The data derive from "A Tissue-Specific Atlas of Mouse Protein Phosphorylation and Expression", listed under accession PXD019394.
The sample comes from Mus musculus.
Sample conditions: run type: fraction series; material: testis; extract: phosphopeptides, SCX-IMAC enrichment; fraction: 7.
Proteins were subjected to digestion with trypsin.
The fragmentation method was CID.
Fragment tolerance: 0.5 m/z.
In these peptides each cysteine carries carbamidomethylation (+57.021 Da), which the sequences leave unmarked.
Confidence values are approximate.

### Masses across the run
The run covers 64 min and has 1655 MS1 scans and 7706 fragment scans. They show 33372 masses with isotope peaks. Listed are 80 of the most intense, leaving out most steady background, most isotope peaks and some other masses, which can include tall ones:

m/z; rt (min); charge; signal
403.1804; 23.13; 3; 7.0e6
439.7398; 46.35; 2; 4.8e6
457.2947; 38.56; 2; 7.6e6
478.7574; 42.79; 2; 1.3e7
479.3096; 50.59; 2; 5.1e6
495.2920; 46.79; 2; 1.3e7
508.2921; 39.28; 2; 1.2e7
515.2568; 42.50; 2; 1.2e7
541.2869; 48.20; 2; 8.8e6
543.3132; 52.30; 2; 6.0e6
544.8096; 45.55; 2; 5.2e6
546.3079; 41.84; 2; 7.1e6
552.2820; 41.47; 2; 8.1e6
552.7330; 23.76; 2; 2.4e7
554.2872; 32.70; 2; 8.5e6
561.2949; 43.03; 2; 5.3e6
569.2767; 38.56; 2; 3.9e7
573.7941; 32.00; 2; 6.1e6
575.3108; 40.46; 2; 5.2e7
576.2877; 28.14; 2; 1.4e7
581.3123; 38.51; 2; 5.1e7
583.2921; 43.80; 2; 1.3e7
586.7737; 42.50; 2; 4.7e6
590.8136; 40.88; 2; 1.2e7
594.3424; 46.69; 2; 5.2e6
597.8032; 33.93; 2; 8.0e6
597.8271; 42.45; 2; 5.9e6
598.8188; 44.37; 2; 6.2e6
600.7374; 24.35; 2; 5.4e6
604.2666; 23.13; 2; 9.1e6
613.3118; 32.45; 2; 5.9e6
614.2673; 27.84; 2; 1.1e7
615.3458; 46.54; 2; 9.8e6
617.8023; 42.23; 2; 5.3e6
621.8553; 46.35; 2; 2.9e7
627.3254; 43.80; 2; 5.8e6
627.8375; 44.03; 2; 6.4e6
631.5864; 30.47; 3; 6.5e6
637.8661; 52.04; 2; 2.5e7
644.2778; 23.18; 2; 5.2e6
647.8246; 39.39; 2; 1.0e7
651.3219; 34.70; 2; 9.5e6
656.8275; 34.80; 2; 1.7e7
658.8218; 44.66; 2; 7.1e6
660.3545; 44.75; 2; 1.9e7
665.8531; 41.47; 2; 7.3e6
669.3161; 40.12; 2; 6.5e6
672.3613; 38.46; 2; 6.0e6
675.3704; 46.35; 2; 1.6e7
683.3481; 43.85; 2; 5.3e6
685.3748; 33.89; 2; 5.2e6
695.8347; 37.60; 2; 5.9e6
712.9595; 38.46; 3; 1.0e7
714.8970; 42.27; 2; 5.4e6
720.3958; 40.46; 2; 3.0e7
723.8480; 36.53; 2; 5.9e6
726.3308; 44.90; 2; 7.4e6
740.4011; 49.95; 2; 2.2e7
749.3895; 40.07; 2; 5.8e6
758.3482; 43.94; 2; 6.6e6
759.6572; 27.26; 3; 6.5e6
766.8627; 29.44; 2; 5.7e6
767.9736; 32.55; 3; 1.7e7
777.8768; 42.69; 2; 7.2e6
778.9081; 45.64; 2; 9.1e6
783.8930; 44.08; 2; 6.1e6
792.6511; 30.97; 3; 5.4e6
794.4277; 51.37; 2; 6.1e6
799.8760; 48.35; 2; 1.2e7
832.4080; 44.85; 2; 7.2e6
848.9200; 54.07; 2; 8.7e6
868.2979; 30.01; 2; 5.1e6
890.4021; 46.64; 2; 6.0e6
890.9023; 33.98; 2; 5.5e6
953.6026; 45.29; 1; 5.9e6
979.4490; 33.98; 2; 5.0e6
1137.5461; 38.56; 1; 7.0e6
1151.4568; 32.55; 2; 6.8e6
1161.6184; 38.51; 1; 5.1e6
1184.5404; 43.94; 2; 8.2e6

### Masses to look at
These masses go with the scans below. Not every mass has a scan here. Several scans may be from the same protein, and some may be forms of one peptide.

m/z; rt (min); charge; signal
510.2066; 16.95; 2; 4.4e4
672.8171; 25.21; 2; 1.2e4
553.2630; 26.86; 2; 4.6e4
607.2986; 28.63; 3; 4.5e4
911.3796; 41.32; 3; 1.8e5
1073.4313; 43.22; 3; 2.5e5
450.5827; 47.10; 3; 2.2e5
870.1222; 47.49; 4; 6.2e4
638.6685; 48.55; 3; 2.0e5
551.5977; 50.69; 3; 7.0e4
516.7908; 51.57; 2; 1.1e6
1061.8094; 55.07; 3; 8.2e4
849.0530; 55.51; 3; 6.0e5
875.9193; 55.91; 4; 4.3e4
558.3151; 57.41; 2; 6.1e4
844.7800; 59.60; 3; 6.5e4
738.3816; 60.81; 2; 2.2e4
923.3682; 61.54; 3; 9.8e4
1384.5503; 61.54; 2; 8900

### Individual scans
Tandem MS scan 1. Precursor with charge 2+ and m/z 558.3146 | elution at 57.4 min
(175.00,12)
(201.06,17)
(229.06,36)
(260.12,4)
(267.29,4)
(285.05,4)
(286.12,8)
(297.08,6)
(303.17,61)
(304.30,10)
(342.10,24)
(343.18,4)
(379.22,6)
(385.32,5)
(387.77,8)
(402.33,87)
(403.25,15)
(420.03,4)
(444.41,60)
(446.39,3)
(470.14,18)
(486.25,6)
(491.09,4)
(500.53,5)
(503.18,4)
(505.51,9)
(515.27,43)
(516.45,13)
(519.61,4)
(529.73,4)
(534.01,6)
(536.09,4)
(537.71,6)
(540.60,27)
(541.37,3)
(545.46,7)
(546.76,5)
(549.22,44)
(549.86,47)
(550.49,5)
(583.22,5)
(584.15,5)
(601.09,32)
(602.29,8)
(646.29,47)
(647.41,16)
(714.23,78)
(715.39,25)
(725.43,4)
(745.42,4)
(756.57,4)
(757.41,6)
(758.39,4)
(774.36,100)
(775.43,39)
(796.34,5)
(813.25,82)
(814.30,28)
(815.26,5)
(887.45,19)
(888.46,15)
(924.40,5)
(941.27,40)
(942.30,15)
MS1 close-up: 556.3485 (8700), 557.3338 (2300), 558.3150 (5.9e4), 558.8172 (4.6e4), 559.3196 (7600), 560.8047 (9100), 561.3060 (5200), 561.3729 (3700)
Best hit: DLIQMLVQR (near certain, 99%)
Labelled peaks:
- y1, 175.00
- y2, 303.17
- y3, 402.33
- y4, 515.27
- y5, 646.29
- y6, 774.36
- y6^2, 387.77
- y7, 887.45
- y7^2, 444.41
- b2, 229.06
- b3, 342.10
- b4, 470.14
- b5, 601.09
- b6, 714.23
- b7, 813.25
- b8, 941.27
- y2-H2O, 285.05
- y2-NH3, 286.12
- y6-NH3, 757.41
- b5-H2O, 583.22
- b5-NH3, 584.15
- b7-NH3, 796.34
- b8-NH3, 924.40
- a2, 201.06
- p-H2O^2, 549.22
- y3 M+1, 403.25
- y4 M+1, 516.45
- b5 M+1, 602.29
- y5 M+1, 647.41
- b6 M+1, 715.39
- y6 M+1, 775.43
- b7 M+1, 814.30
- b8 M+1, 942.30

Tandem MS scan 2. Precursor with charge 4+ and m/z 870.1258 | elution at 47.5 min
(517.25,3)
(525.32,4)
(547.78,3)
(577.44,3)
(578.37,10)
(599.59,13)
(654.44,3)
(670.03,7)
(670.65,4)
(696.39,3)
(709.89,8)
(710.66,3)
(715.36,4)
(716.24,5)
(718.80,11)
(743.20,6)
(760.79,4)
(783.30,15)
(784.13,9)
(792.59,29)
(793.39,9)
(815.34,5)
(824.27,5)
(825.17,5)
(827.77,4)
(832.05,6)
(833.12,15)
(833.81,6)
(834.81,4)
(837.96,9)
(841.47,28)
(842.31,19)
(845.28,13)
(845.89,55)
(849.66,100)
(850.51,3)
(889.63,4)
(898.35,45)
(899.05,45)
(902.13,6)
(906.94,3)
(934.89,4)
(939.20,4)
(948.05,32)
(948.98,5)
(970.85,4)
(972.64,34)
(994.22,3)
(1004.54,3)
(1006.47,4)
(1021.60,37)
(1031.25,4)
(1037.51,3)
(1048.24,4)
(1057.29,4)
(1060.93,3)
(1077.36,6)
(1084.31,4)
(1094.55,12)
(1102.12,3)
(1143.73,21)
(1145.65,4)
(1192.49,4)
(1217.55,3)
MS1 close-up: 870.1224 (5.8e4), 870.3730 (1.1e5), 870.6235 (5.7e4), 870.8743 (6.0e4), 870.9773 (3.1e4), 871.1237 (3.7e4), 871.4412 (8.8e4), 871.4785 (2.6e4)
Best hit: VKAS(ph)PITNDGEDEFVPSDGLDKDEY(ph)AFSSGK (toss-up, 40%); alternatively VKAS(ph)PITNDGEDEFVPSDGLDKDEYAFS(ph)SGK (long shot, 15%); alternatively VKAS(ph)PITNDGEDEFVPSDGLDKDEYAFSS(ph)GK (long shot, 15%); alternatively VKAS(ph)PITNDGEDEFVPS(ph)DGLDKDEYAFSSGK (long shot, 10%)
Labelled peaks, assuming the first:
- y5, 525.32
- y15^2, 849.66
- y16^2, 898.35
- y16^3, 599.59
- y17^2, 948.05
- y18^2, 1021.60
- y20^2, 1143.73
- y26^3, 972.64
- b9, 1006.47
- b11, 1192.49
- b14^2, 792.59
- b11-H3PO4, 1094.55
- b11-H3PO4^2, 547.78
- b13-H3PO4^2, 670.03
- b15-H2O^2, 833.12
- b19-H3PO4^2, 970.85
- b6-H3PO4 or y6-H2O, 578.37
- p-H3PO4^4, 845.89

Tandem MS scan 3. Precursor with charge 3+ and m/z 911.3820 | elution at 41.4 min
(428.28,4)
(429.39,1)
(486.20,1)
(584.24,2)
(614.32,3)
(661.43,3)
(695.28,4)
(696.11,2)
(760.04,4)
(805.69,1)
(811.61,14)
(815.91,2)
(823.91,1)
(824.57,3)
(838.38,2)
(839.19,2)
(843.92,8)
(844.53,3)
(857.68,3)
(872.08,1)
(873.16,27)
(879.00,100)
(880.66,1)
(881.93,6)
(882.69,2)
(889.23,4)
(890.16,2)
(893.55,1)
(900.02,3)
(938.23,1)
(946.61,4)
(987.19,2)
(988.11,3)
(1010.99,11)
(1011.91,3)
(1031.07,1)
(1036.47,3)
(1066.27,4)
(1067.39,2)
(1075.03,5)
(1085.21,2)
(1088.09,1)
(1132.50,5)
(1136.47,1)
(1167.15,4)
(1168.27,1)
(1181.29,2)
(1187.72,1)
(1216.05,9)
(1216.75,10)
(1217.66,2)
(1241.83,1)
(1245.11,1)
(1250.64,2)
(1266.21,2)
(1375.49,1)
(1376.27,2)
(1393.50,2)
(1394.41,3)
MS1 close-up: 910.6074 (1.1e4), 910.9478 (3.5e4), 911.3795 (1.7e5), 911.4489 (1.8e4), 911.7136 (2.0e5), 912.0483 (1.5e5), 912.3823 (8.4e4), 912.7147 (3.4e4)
Best hit: SDVS(ph)DQEEDEESERCPVSINLSK (very likely, 90%); alternatively S(ph)DVSDQEEDEESERCPVSINLSK (long shot, 5%)
Labelled peaks, assuming the first:
- y6, 661.43
- y8, 857.68
- y13^2, 760.04
- y14^2, 824.57
- y15^2, 881.93
- y16^2, 946.61
- y17^2, 1010.99
- y18^2, 1075.03
- y19^2, 1132.50
- y20^2, 1216.05
- b17^2, 1036.47
- y15-H2O^2, 873.16
- y20-H3PO4^2, 1167.15
- b6-H3PO4, 614.32
- b15-H3PO4^2, 889.23
- p-H3PO4^3, 879.00

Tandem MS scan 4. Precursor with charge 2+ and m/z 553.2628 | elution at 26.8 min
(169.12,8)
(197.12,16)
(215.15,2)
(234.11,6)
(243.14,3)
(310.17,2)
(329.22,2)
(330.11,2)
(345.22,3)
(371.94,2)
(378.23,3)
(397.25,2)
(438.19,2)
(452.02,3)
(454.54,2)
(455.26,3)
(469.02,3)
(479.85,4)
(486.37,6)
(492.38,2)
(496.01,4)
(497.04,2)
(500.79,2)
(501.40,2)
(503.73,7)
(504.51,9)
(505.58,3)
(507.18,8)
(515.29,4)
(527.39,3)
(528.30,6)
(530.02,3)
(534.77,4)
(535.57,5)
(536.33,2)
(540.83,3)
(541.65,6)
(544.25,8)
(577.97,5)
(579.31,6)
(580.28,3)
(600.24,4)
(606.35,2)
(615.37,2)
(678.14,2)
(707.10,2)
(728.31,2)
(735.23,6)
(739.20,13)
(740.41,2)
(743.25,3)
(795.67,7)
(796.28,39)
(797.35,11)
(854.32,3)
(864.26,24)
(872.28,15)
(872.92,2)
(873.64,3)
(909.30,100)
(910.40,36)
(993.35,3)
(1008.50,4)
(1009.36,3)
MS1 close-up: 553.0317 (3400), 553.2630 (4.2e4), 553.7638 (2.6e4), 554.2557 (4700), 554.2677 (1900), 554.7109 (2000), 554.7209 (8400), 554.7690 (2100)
Best hit: PVLGCSEESK (near certain, 99%)
Labelled peaks:
- y2, 234.11
- y4, 492.38
- y5, 579.31
- y6, 739.20
- y7, 796.28
- y8, 909.30
- y9, 1008.50
- y9^2, 504.51
- b2, 197.12
- b3, 310.17
- b5, 527.39
- b7, 743.25
- b8, 872.28
- y3-H2O, 345.22
- b8-H2O, 854.32
- a2, 169.12
- p-H2O^2, 544.25
- y5 M+1, 580.28
- y7 M+1, 797.35
- y8 M+1, 910.40
- y9 M+1, 1009.36

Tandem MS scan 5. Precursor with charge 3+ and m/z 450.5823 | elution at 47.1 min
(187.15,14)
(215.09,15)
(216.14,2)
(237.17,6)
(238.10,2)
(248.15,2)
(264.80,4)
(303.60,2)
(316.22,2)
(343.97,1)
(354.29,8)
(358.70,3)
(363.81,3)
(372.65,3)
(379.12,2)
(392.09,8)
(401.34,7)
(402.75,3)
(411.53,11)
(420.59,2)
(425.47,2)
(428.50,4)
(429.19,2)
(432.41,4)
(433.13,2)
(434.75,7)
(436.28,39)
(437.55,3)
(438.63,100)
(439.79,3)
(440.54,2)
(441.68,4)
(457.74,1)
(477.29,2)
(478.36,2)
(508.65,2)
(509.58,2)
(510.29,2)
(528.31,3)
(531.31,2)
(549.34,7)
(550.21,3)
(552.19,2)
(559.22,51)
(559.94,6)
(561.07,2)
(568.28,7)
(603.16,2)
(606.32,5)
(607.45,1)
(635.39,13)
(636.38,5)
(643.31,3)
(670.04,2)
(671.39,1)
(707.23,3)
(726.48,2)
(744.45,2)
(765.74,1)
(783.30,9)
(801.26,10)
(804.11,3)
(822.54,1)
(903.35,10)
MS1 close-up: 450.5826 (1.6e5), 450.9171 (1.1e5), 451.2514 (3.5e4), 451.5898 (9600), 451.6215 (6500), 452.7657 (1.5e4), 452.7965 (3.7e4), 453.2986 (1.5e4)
Best hit: TLTIVDTGIGMTK (toss-up, 50%); alternatively TLTLVDTGIGMTK (toss-up, 50%)
Labelled peaks, assuming the first:
- y2, 248.15
- y3, 379.12
- y4, 436.28
- y5, 549.34
- y6, 606.32
- y7^2, 354.29
- y8^2, 411.53
- y11^2, 568.28
- b2, 215.09
- b5, 528.31
- b6, 643.31
- b7, 744.45
- y11-H2O^2, 559.22
- b5-H2O, 510.29
- b8-H2O^2, 392.09
- a2, 187.15
- y5 M+1, 550.21
- y6 M+1, 607.45

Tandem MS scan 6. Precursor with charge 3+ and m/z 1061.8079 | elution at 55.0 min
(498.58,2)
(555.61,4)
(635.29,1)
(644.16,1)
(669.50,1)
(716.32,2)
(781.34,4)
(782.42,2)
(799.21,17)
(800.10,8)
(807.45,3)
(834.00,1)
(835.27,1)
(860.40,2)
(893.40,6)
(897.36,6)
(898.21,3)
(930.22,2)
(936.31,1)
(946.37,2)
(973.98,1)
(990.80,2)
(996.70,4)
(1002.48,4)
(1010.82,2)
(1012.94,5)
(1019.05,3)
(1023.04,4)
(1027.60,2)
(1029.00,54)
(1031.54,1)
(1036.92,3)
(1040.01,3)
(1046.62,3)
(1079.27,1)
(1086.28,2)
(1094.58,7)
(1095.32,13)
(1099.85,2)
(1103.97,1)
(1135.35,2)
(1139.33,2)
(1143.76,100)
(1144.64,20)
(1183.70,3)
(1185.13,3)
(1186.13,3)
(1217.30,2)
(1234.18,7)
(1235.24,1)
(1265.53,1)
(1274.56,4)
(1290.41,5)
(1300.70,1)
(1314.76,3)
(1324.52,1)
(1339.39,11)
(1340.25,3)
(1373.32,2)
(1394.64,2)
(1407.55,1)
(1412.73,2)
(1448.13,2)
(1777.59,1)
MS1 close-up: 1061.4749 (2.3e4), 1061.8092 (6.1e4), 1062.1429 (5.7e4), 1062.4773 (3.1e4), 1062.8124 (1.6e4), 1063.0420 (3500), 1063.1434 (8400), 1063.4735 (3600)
Best hit: SCEEPLT(ph)PPPHS(ph)PTSMLQLIHDPVSPR as its M+1 isotope (likely, 80%); alternatively SCEEPLT(ph)PPPHSPTS(ph)MLQLIHDPVSPR as its M+1 isotope (long shot, 10%); alternatively SCEEPLT(ph)PPPHSPTSMLQLIHDPVS(ph)PR as its M+1 isotope (long shot, 5%)
Labelled peaks, assuming the first:
- y5, 555.61
- y7, 807.45
- y19^2, 1095.32
- y20^2, 1143.76
- y21^2, 1234.18
- y23^2, 1339.39
- y23^3, 893.40
- b6, 716.32
- b7, 897.36
- y19-H2O^2, 1086.28
- y20-H3PO4^2, 1094.58
- y21-H3PO4^2, 1185.13
- b7-H3PO4, 799.21
- b17-H2O^2, 1002.48
- p-H3PO4^3, 1029.00
- b7-H3PO4 M+1, 800.10
- b7 M+1, 898.21

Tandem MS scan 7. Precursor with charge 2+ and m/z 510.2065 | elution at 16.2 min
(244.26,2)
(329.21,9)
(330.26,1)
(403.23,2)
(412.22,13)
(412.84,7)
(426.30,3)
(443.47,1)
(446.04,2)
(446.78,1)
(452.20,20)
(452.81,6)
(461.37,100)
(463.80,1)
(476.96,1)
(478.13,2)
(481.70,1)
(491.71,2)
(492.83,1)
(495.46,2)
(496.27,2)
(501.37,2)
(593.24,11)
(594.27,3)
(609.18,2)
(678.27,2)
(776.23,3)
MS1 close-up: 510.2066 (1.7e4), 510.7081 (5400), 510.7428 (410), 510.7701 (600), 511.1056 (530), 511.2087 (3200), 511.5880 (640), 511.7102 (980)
Best hit: no peptide assigned

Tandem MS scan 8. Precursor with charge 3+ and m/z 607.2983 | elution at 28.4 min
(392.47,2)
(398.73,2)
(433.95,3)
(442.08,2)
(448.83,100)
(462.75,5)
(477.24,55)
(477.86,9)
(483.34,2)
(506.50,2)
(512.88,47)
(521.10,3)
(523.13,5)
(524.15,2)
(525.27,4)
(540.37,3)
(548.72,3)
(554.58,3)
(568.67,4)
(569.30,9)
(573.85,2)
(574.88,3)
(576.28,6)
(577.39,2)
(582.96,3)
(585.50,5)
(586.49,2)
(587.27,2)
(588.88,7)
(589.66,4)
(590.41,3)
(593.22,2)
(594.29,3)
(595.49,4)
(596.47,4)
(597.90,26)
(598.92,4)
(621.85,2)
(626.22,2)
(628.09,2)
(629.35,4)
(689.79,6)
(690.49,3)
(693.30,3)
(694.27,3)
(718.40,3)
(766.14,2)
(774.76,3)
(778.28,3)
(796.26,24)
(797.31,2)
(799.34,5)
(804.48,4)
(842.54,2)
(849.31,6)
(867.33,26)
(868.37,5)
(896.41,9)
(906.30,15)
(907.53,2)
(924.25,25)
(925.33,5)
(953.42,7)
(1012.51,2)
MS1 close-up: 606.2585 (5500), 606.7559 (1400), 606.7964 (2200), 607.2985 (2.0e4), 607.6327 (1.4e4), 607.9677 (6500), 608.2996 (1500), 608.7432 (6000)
Best hit: TGP(ox)P(ox)GPSGIAGPP(ox)GP(ox)P(ox)GAAGK (likely, 65%)
Labelled peaks:
- y7, 629.35
- y9, 799.34
- y10, 896.41
- y10^2, 448.83
- y11, 953.42
- y11^2, 477.24
- y12^2, 512.88
- y13^2, 569.30
- y14^2, 597.90
- y16^2, 689.79
- y17^2, 718.40
- b5, 442.08
- b7, 626.22
- b9, 796.26
- b10, 867.33
- b11, 924.25
- b9-H2O, 778.28
- b11-H2O, 906.30
- b9 M+1, 797.31
- b10 M+1, 868.37
- b11 M+1, 925.33

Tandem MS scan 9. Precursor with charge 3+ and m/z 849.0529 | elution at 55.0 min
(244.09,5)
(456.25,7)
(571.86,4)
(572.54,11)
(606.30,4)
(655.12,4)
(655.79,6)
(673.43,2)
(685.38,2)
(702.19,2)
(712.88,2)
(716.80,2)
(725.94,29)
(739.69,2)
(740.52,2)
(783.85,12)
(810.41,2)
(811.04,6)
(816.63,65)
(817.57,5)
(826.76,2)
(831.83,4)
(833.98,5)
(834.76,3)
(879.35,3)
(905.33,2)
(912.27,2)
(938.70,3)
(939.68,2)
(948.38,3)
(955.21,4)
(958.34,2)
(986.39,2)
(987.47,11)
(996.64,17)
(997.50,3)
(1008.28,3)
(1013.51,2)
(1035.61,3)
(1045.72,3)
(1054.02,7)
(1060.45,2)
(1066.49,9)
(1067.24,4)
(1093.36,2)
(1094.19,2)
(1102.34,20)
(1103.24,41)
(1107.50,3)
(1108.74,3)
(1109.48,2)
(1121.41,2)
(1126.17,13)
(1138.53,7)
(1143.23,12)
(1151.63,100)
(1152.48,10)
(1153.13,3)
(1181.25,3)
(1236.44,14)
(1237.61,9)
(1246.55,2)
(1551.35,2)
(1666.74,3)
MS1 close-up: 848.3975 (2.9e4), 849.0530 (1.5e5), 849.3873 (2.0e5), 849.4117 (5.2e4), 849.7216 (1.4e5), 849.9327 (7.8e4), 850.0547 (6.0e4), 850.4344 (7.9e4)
Best hit: T(ph)MIISPERLDPFADGGKT(ph)PDPK (toss-up, 60%); alternatively TMIIS(ph)PERLDPFADGGKT(ph)PDPK (long shot, 35%)
Labelled peaks, assuming the first:
- y2, 244.09
- y4, 456.25
- y8, 879.35
- y12^2, 655.12
- y13^2, 712.88
- b8, 1008.28
- b9, 1121.41
- b10, 1236.44
- b14, 1666.74
- b14^2, 833.98
- b19^2, 1094.19
- b20^2, 1151.63
- y12-H3PO4^2, 606.30
- b10-H3PO4, 1138.53
- b18-H3PO4^2, 996.64
- b20-H3PO4^2, 1102.34
- p-H3PO4^3, 816.63
- b10 M+1, 1237.61

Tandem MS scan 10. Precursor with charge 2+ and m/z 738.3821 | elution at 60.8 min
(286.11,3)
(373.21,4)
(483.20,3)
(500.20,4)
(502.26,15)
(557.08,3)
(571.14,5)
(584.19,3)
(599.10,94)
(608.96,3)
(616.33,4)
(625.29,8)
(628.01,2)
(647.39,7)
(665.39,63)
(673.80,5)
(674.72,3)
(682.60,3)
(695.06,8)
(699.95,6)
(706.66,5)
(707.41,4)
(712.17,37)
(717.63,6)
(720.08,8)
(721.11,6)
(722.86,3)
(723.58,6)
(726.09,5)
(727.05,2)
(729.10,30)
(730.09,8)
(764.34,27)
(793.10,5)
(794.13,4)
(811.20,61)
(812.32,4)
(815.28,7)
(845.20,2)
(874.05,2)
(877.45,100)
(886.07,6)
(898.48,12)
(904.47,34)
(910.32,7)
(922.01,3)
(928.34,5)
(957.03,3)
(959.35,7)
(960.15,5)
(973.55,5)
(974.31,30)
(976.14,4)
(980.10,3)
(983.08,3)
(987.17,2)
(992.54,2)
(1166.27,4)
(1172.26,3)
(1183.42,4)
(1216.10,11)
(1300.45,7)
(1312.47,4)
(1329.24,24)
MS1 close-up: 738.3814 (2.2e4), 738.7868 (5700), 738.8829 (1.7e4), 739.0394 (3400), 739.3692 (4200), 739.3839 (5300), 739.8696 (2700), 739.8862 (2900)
Best hit: (pyro)-QCNNVLVYELLK (near certain, 99%)
Labelled peaks:
- y3, 373.21
- y4, 502.26
- y5, 665.39
- y6, 764.34
- y7, 877.45
- b5, 599.10
- b6, 712.17
- b7, 811.20
- b8, 974.31
- b11-NH3, 1312.47
- a5, 571.14
- p-H2O^2, 729.10
- b7 M+1, 812.32

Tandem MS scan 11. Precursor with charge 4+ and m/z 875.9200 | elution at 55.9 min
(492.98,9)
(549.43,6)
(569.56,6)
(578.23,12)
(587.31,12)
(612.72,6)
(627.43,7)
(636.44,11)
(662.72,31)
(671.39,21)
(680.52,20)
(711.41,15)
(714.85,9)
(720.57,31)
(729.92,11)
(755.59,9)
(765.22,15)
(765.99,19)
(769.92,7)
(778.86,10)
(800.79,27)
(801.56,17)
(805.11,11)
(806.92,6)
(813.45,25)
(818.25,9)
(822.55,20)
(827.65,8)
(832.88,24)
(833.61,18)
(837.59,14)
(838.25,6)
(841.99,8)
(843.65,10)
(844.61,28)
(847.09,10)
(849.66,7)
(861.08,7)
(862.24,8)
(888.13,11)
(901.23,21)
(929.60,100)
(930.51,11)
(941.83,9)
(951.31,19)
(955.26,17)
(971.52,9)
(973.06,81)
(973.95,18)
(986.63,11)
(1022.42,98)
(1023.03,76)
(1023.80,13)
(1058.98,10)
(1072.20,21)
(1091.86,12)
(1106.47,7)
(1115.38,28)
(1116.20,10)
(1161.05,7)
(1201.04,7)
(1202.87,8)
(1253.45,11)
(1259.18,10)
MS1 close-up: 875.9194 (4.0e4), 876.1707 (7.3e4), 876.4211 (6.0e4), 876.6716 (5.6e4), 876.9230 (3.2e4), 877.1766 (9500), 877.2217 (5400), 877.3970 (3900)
Best hit: EVS(ph)SRPST(ph)PGLSVVSGISATSEDIPNKIEDLR (long shot, 25%); alternatively EVSS(ph)RPST(ph)PGLSVVSGISATSEDIPNKIEDLR (long shot, 20%); alternatively EVSSRPS(ph)T(ph)PGLSVVSGISATSEDIPNKIEDLR (long shot, 20%); alternatively EVS(ph)SRPS(ph)TPGLSVVSGISATSEDIPNKIEDLR (long shot, 10%)
Labelled peaks, assuming the first:
- y8^2, 492.98
- y9^2, 549.43
- y15^2, 844.61
- y16^2, 901.23
- y17^2, 929.60
- y18^2, 973.06
- y19^2, 1022.42
- y23^2, 1201.04
- b11^2, 636.44
- b14^2, 778.86
- b15^2, 822.55
- b18^2, 951.31
- b19^2, 986.63
- b23^2, 1202.87
- b24^2, 1259.18
- y5-H2O, 627.43
- y25-H3PO4^3, 861.08
- b11-H2O, 1253.45
- b11-H3PO4^2, 587.31
- b16-H2O^2, 841.99

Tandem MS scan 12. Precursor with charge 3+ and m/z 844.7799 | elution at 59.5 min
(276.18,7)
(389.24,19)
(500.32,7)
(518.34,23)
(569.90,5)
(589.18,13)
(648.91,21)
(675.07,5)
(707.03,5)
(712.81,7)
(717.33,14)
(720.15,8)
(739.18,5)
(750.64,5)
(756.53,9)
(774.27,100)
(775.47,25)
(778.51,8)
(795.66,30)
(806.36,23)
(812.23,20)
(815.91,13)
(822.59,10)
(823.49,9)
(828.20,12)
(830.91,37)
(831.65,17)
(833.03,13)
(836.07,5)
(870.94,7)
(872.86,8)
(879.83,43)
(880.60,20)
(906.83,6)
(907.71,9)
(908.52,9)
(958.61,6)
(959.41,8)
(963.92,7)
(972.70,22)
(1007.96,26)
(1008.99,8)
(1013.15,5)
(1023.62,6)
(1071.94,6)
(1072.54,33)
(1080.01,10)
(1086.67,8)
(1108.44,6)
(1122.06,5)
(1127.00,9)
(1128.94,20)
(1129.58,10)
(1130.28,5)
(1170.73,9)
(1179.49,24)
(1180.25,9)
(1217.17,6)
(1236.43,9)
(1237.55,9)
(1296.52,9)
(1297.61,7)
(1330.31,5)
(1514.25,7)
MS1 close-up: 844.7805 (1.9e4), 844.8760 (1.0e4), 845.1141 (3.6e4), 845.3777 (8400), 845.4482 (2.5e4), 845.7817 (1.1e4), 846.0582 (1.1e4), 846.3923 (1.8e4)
Best hit: KVS(ph)LVLEQMQPLGALAGQAELTR (near certain, 99%)
Labelled peaks:
- y2, 276.18
- y3, 389.24
- y4, 518.34
- y5, 589.18
- y6, 717.33
- y7, 774.27
- y9, 958.61
- y11, 1086.67
- y13, 1296.52
- y13^2, 648.91
- y14^2, 712.81
- y15^2, 778.51
- y17^2, 906.83
- y19^2, 1013.15
- b6, 720.15
- b9, 1108.44
- b10, 1236.43
- b16^2, 879.83
- b17^2, 908.52
- b18^2, 972.70
- b19^2, 1007.96
- b20^2, 1072.54
- b21^2, 1128.94
- b22^2, 1179.49
- y4-H2O, 500.32
- b10-H3PO4^2, 569.90
- b12-H3PO4^2, 675.07
- b14-H3PO4^2, 739.18
- b15-H3PO4^2, 795.66
- b16-H3PO4^2, 830.91
- b16-H2O^2, 870.94
- b20-H3PO4^2, 1023.62
- b21-H3PO4^2, 1080.01
- b22-H2O^2, 1170.73
- p-H3PO4^3, 812.23
- y7 M+1, 775.47
- y13 M+1, 1297.61

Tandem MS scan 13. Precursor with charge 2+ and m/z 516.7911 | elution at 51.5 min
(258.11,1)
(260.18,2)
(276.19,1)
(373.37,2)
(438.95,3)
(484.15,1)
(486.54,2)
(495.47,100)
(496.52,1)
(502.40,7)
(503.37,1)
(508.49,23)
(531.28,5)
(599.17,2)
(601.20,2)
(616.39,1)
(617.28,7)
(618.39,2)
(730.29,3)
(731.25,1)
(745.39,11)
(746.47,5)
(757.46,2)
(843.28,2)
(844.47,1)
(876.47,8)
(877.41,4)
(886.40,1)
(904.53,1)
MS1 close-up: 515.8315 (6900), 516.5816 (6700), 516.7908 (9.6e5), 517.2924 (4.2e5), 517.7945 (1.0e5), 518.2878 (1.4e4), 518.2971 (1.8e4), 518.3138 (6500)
Best hit: (carb)-IMKDILEK (very likely, 90%)
Labelled peaks:
- y2, 276.19
- y4, 502.40
- y5, 617.28
- y6, 745.39
- y7, 876.47
- y7^2, 438.95
- b4, 531.28
- b6, 757.46
- y4 M+1, 503.37
- y5 M+1, 618.39
- y6 M+1, 746.47
- y7 M+1, 877.41

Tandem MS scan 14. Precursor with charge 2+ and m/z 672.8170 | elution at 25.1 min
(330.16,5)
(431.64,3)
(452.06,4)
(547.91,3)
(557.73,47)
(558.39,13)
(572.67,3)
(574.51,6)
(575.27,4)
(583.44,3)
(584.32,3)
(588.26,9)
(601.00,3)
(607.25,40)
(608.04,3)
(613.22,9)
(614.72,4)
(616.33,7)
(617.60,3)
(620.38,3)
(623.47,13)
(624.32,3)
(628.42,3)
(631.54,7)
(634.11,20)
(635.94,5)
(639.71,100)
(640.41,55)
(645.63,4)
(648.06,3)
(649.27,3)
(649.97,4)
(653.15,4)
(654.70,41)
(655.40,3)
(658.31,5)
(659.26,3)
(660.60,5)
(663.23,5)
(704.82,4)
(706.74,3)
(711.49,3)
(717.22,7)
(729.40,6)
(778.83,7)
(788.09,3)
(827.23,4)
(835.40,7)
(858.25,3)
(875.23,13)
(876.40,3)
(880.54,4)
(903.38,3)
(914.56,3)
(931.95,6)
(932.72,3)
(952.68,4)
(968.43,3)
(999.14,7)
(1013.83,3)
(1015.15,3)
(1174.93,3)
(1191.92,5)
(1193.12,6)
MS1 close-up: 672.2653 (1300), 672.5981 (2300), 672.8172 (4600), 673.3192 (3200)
Best hit: none found

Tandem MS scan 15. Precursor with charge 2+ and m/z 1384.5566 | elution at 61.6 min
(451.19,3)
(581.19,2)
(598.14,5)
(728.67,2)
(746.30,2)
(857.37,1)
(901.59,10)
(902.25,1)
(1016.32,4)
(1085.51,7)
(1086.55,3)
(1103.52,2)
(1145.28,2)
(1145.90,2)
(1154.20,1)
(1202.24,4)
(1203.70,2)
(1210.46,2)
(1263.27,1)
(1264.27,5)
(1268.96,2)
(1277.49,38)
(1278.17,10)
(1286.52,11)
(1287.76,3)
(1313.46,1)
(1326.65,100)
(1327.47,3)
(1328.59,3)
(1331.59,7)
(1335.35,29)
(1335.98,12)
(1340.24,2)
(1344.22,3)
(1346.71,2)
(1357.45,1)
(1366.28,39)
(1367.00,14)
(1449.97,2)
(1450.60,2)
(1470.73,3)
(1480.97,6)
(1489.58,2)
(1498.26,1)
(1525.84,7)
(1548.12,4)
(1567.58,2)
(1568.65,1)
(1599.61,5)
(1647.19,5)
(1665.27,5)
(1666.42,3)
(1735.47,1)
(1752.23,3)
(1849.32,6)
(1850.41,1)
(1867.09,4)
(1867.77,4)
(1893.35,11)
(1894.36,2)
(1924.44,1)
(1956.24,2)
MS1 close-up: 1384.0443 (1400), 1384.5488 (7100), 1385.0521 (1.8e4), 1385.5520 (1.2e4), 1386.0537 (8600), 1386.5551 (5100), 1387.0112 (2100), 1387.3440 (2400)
Best hit: ELKDLFELDS(ph)S(ph)EGEDSTDFFER (very likely, 90%)
Labelled peaks:
- y3, 451.19
- y4, 598.14
- y7, 901.59
- y8, 1016.32
- y9, 1145.28
- y10, 1202.24
- y11, 1331.59
- y13, 1665.27
- y15, 1893.35
- b6, 746.30
- b9, 1103.52
- b15, 1867.77
- y13-H3PO4, 1567.58
- b7-H2O, 857.37
- p-H3PO4^2, 1335.35
- y13-H3PO4 M+1, 1568.65
- y13 M+1, 1666.42
- y15 M+1, 1894.36

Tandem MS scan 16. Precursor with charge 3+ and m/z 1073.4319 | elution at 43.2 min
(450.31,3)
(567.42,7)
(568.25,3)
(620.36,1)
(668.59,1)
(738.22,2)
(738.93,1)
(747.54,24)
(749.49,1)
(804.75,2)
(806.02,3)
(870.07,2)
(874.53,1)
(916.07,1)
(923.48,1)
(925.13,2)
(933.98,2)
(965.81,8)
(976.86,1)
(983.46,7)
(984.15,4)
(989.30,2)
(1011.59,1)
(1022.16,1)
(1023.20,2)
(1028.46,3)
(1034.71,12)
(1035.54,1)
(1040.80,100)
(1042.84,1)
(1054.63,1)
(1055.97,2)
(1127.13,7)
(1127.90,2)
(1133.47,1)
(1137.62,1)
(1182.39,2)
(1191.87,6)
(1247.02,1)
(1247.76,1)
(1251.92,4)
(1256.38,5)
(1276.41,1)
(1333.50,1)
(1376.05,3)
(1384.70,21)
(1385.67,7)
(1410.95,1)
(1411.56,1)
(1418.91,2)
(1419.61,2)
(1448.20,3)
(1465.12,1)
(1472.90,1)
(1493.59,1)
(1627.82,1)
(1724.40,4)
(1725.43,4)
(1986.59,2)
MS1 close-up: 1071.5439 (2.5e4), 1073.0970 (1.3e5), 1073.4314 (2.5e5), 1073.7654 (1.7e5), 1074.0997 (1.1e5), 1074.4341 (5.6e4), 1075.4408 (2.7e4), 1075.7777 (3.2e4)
Best hit: not identified

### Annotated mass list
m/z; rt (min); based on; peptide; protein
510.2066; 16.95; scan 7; unassigned; -
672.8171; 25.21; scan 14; unassigned; -
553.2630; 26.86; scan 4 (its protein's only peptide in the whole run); PVLGCSEESK; Aplf (rests on one peptide)
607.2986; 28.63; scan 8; TGP(ox)P(ox)GPSGIAGPP(ox)GP(ox)P(ox)GAAGK (uncertain); Col1a2, if the peptide is right
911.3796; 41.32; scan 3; SDVS(ph)DQEEDEESERCPVSINLSK (site uncertain); Pcm1
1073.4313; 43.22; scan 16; unassigned; -
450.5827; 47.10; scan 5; TLTIVDTGIGMTK (I or L uncertain); Hsp90aa1 (or a close relative)
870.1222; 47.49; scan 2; VKAS(ph)PITNDGEDEFVPSDGLDKDEY(ph)AFSSGK (site uncertain); Top2b
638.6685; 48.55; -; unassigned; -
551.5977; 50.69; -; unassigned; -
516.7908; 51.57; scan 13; (carb)-IMKDILEK; Hsp90aa1
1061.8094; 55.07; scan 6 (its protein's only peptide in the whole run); SCEEPLT(ph)PPPHS(ph)PTSMLQLIHDPVSPR as its M+1 isotope (site uncertain); Kdm2a (rests on one peptide)
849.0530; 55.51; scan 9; T(ph)MIISPERLDPFADGGKT(ph)PDPK (site uncertain); Sf3b1
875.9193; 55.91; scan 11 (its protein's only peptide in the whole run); EVS(ph)SRPST(ph)PGLSVVSGISATSEDIPNKIEDLR (only a guess); Gapvd1, if the peptide is right (rests on one peptide)
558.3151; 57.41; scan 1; DLIQMLVQR; Top2b
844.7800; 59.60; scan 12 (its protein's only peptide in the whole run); KVS(ph)LVLEQMQPLGALAGQAELTR; Cgn (rests on one peptide)
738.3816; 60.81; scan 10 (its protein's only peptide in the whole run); (pyro)-QCNNVLVYELLK; Mphosph8 (rests on one peptide)
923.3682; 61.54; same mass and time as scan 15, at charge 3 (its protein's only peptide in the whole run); ELKDLFELDS(ph)S(ph)EGEDSTDFFER; Noc2l (rests on one peptide)
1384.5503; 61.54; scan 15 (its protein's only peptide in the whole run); ELKDLFELDS(ph)S(ph)EGEDSTDFFER; Noc2l (rests on one peptide)

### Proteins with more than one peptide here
- Scans 1 and 2: 2 peptides of DNA topoisomerase 2-beta (Top2b, Q64511). These scans cover residues 1081-1089 and 1384-1414 of its 1612 residues.
- Scans 5 and 13: 2 peptides of Heat shock protein HSP 90-alpha (Hsp90aa1, P07901). These scans cover residues 88-100 and 575-582 of its 733 residues. 1 of the peptides could also come from a close relative.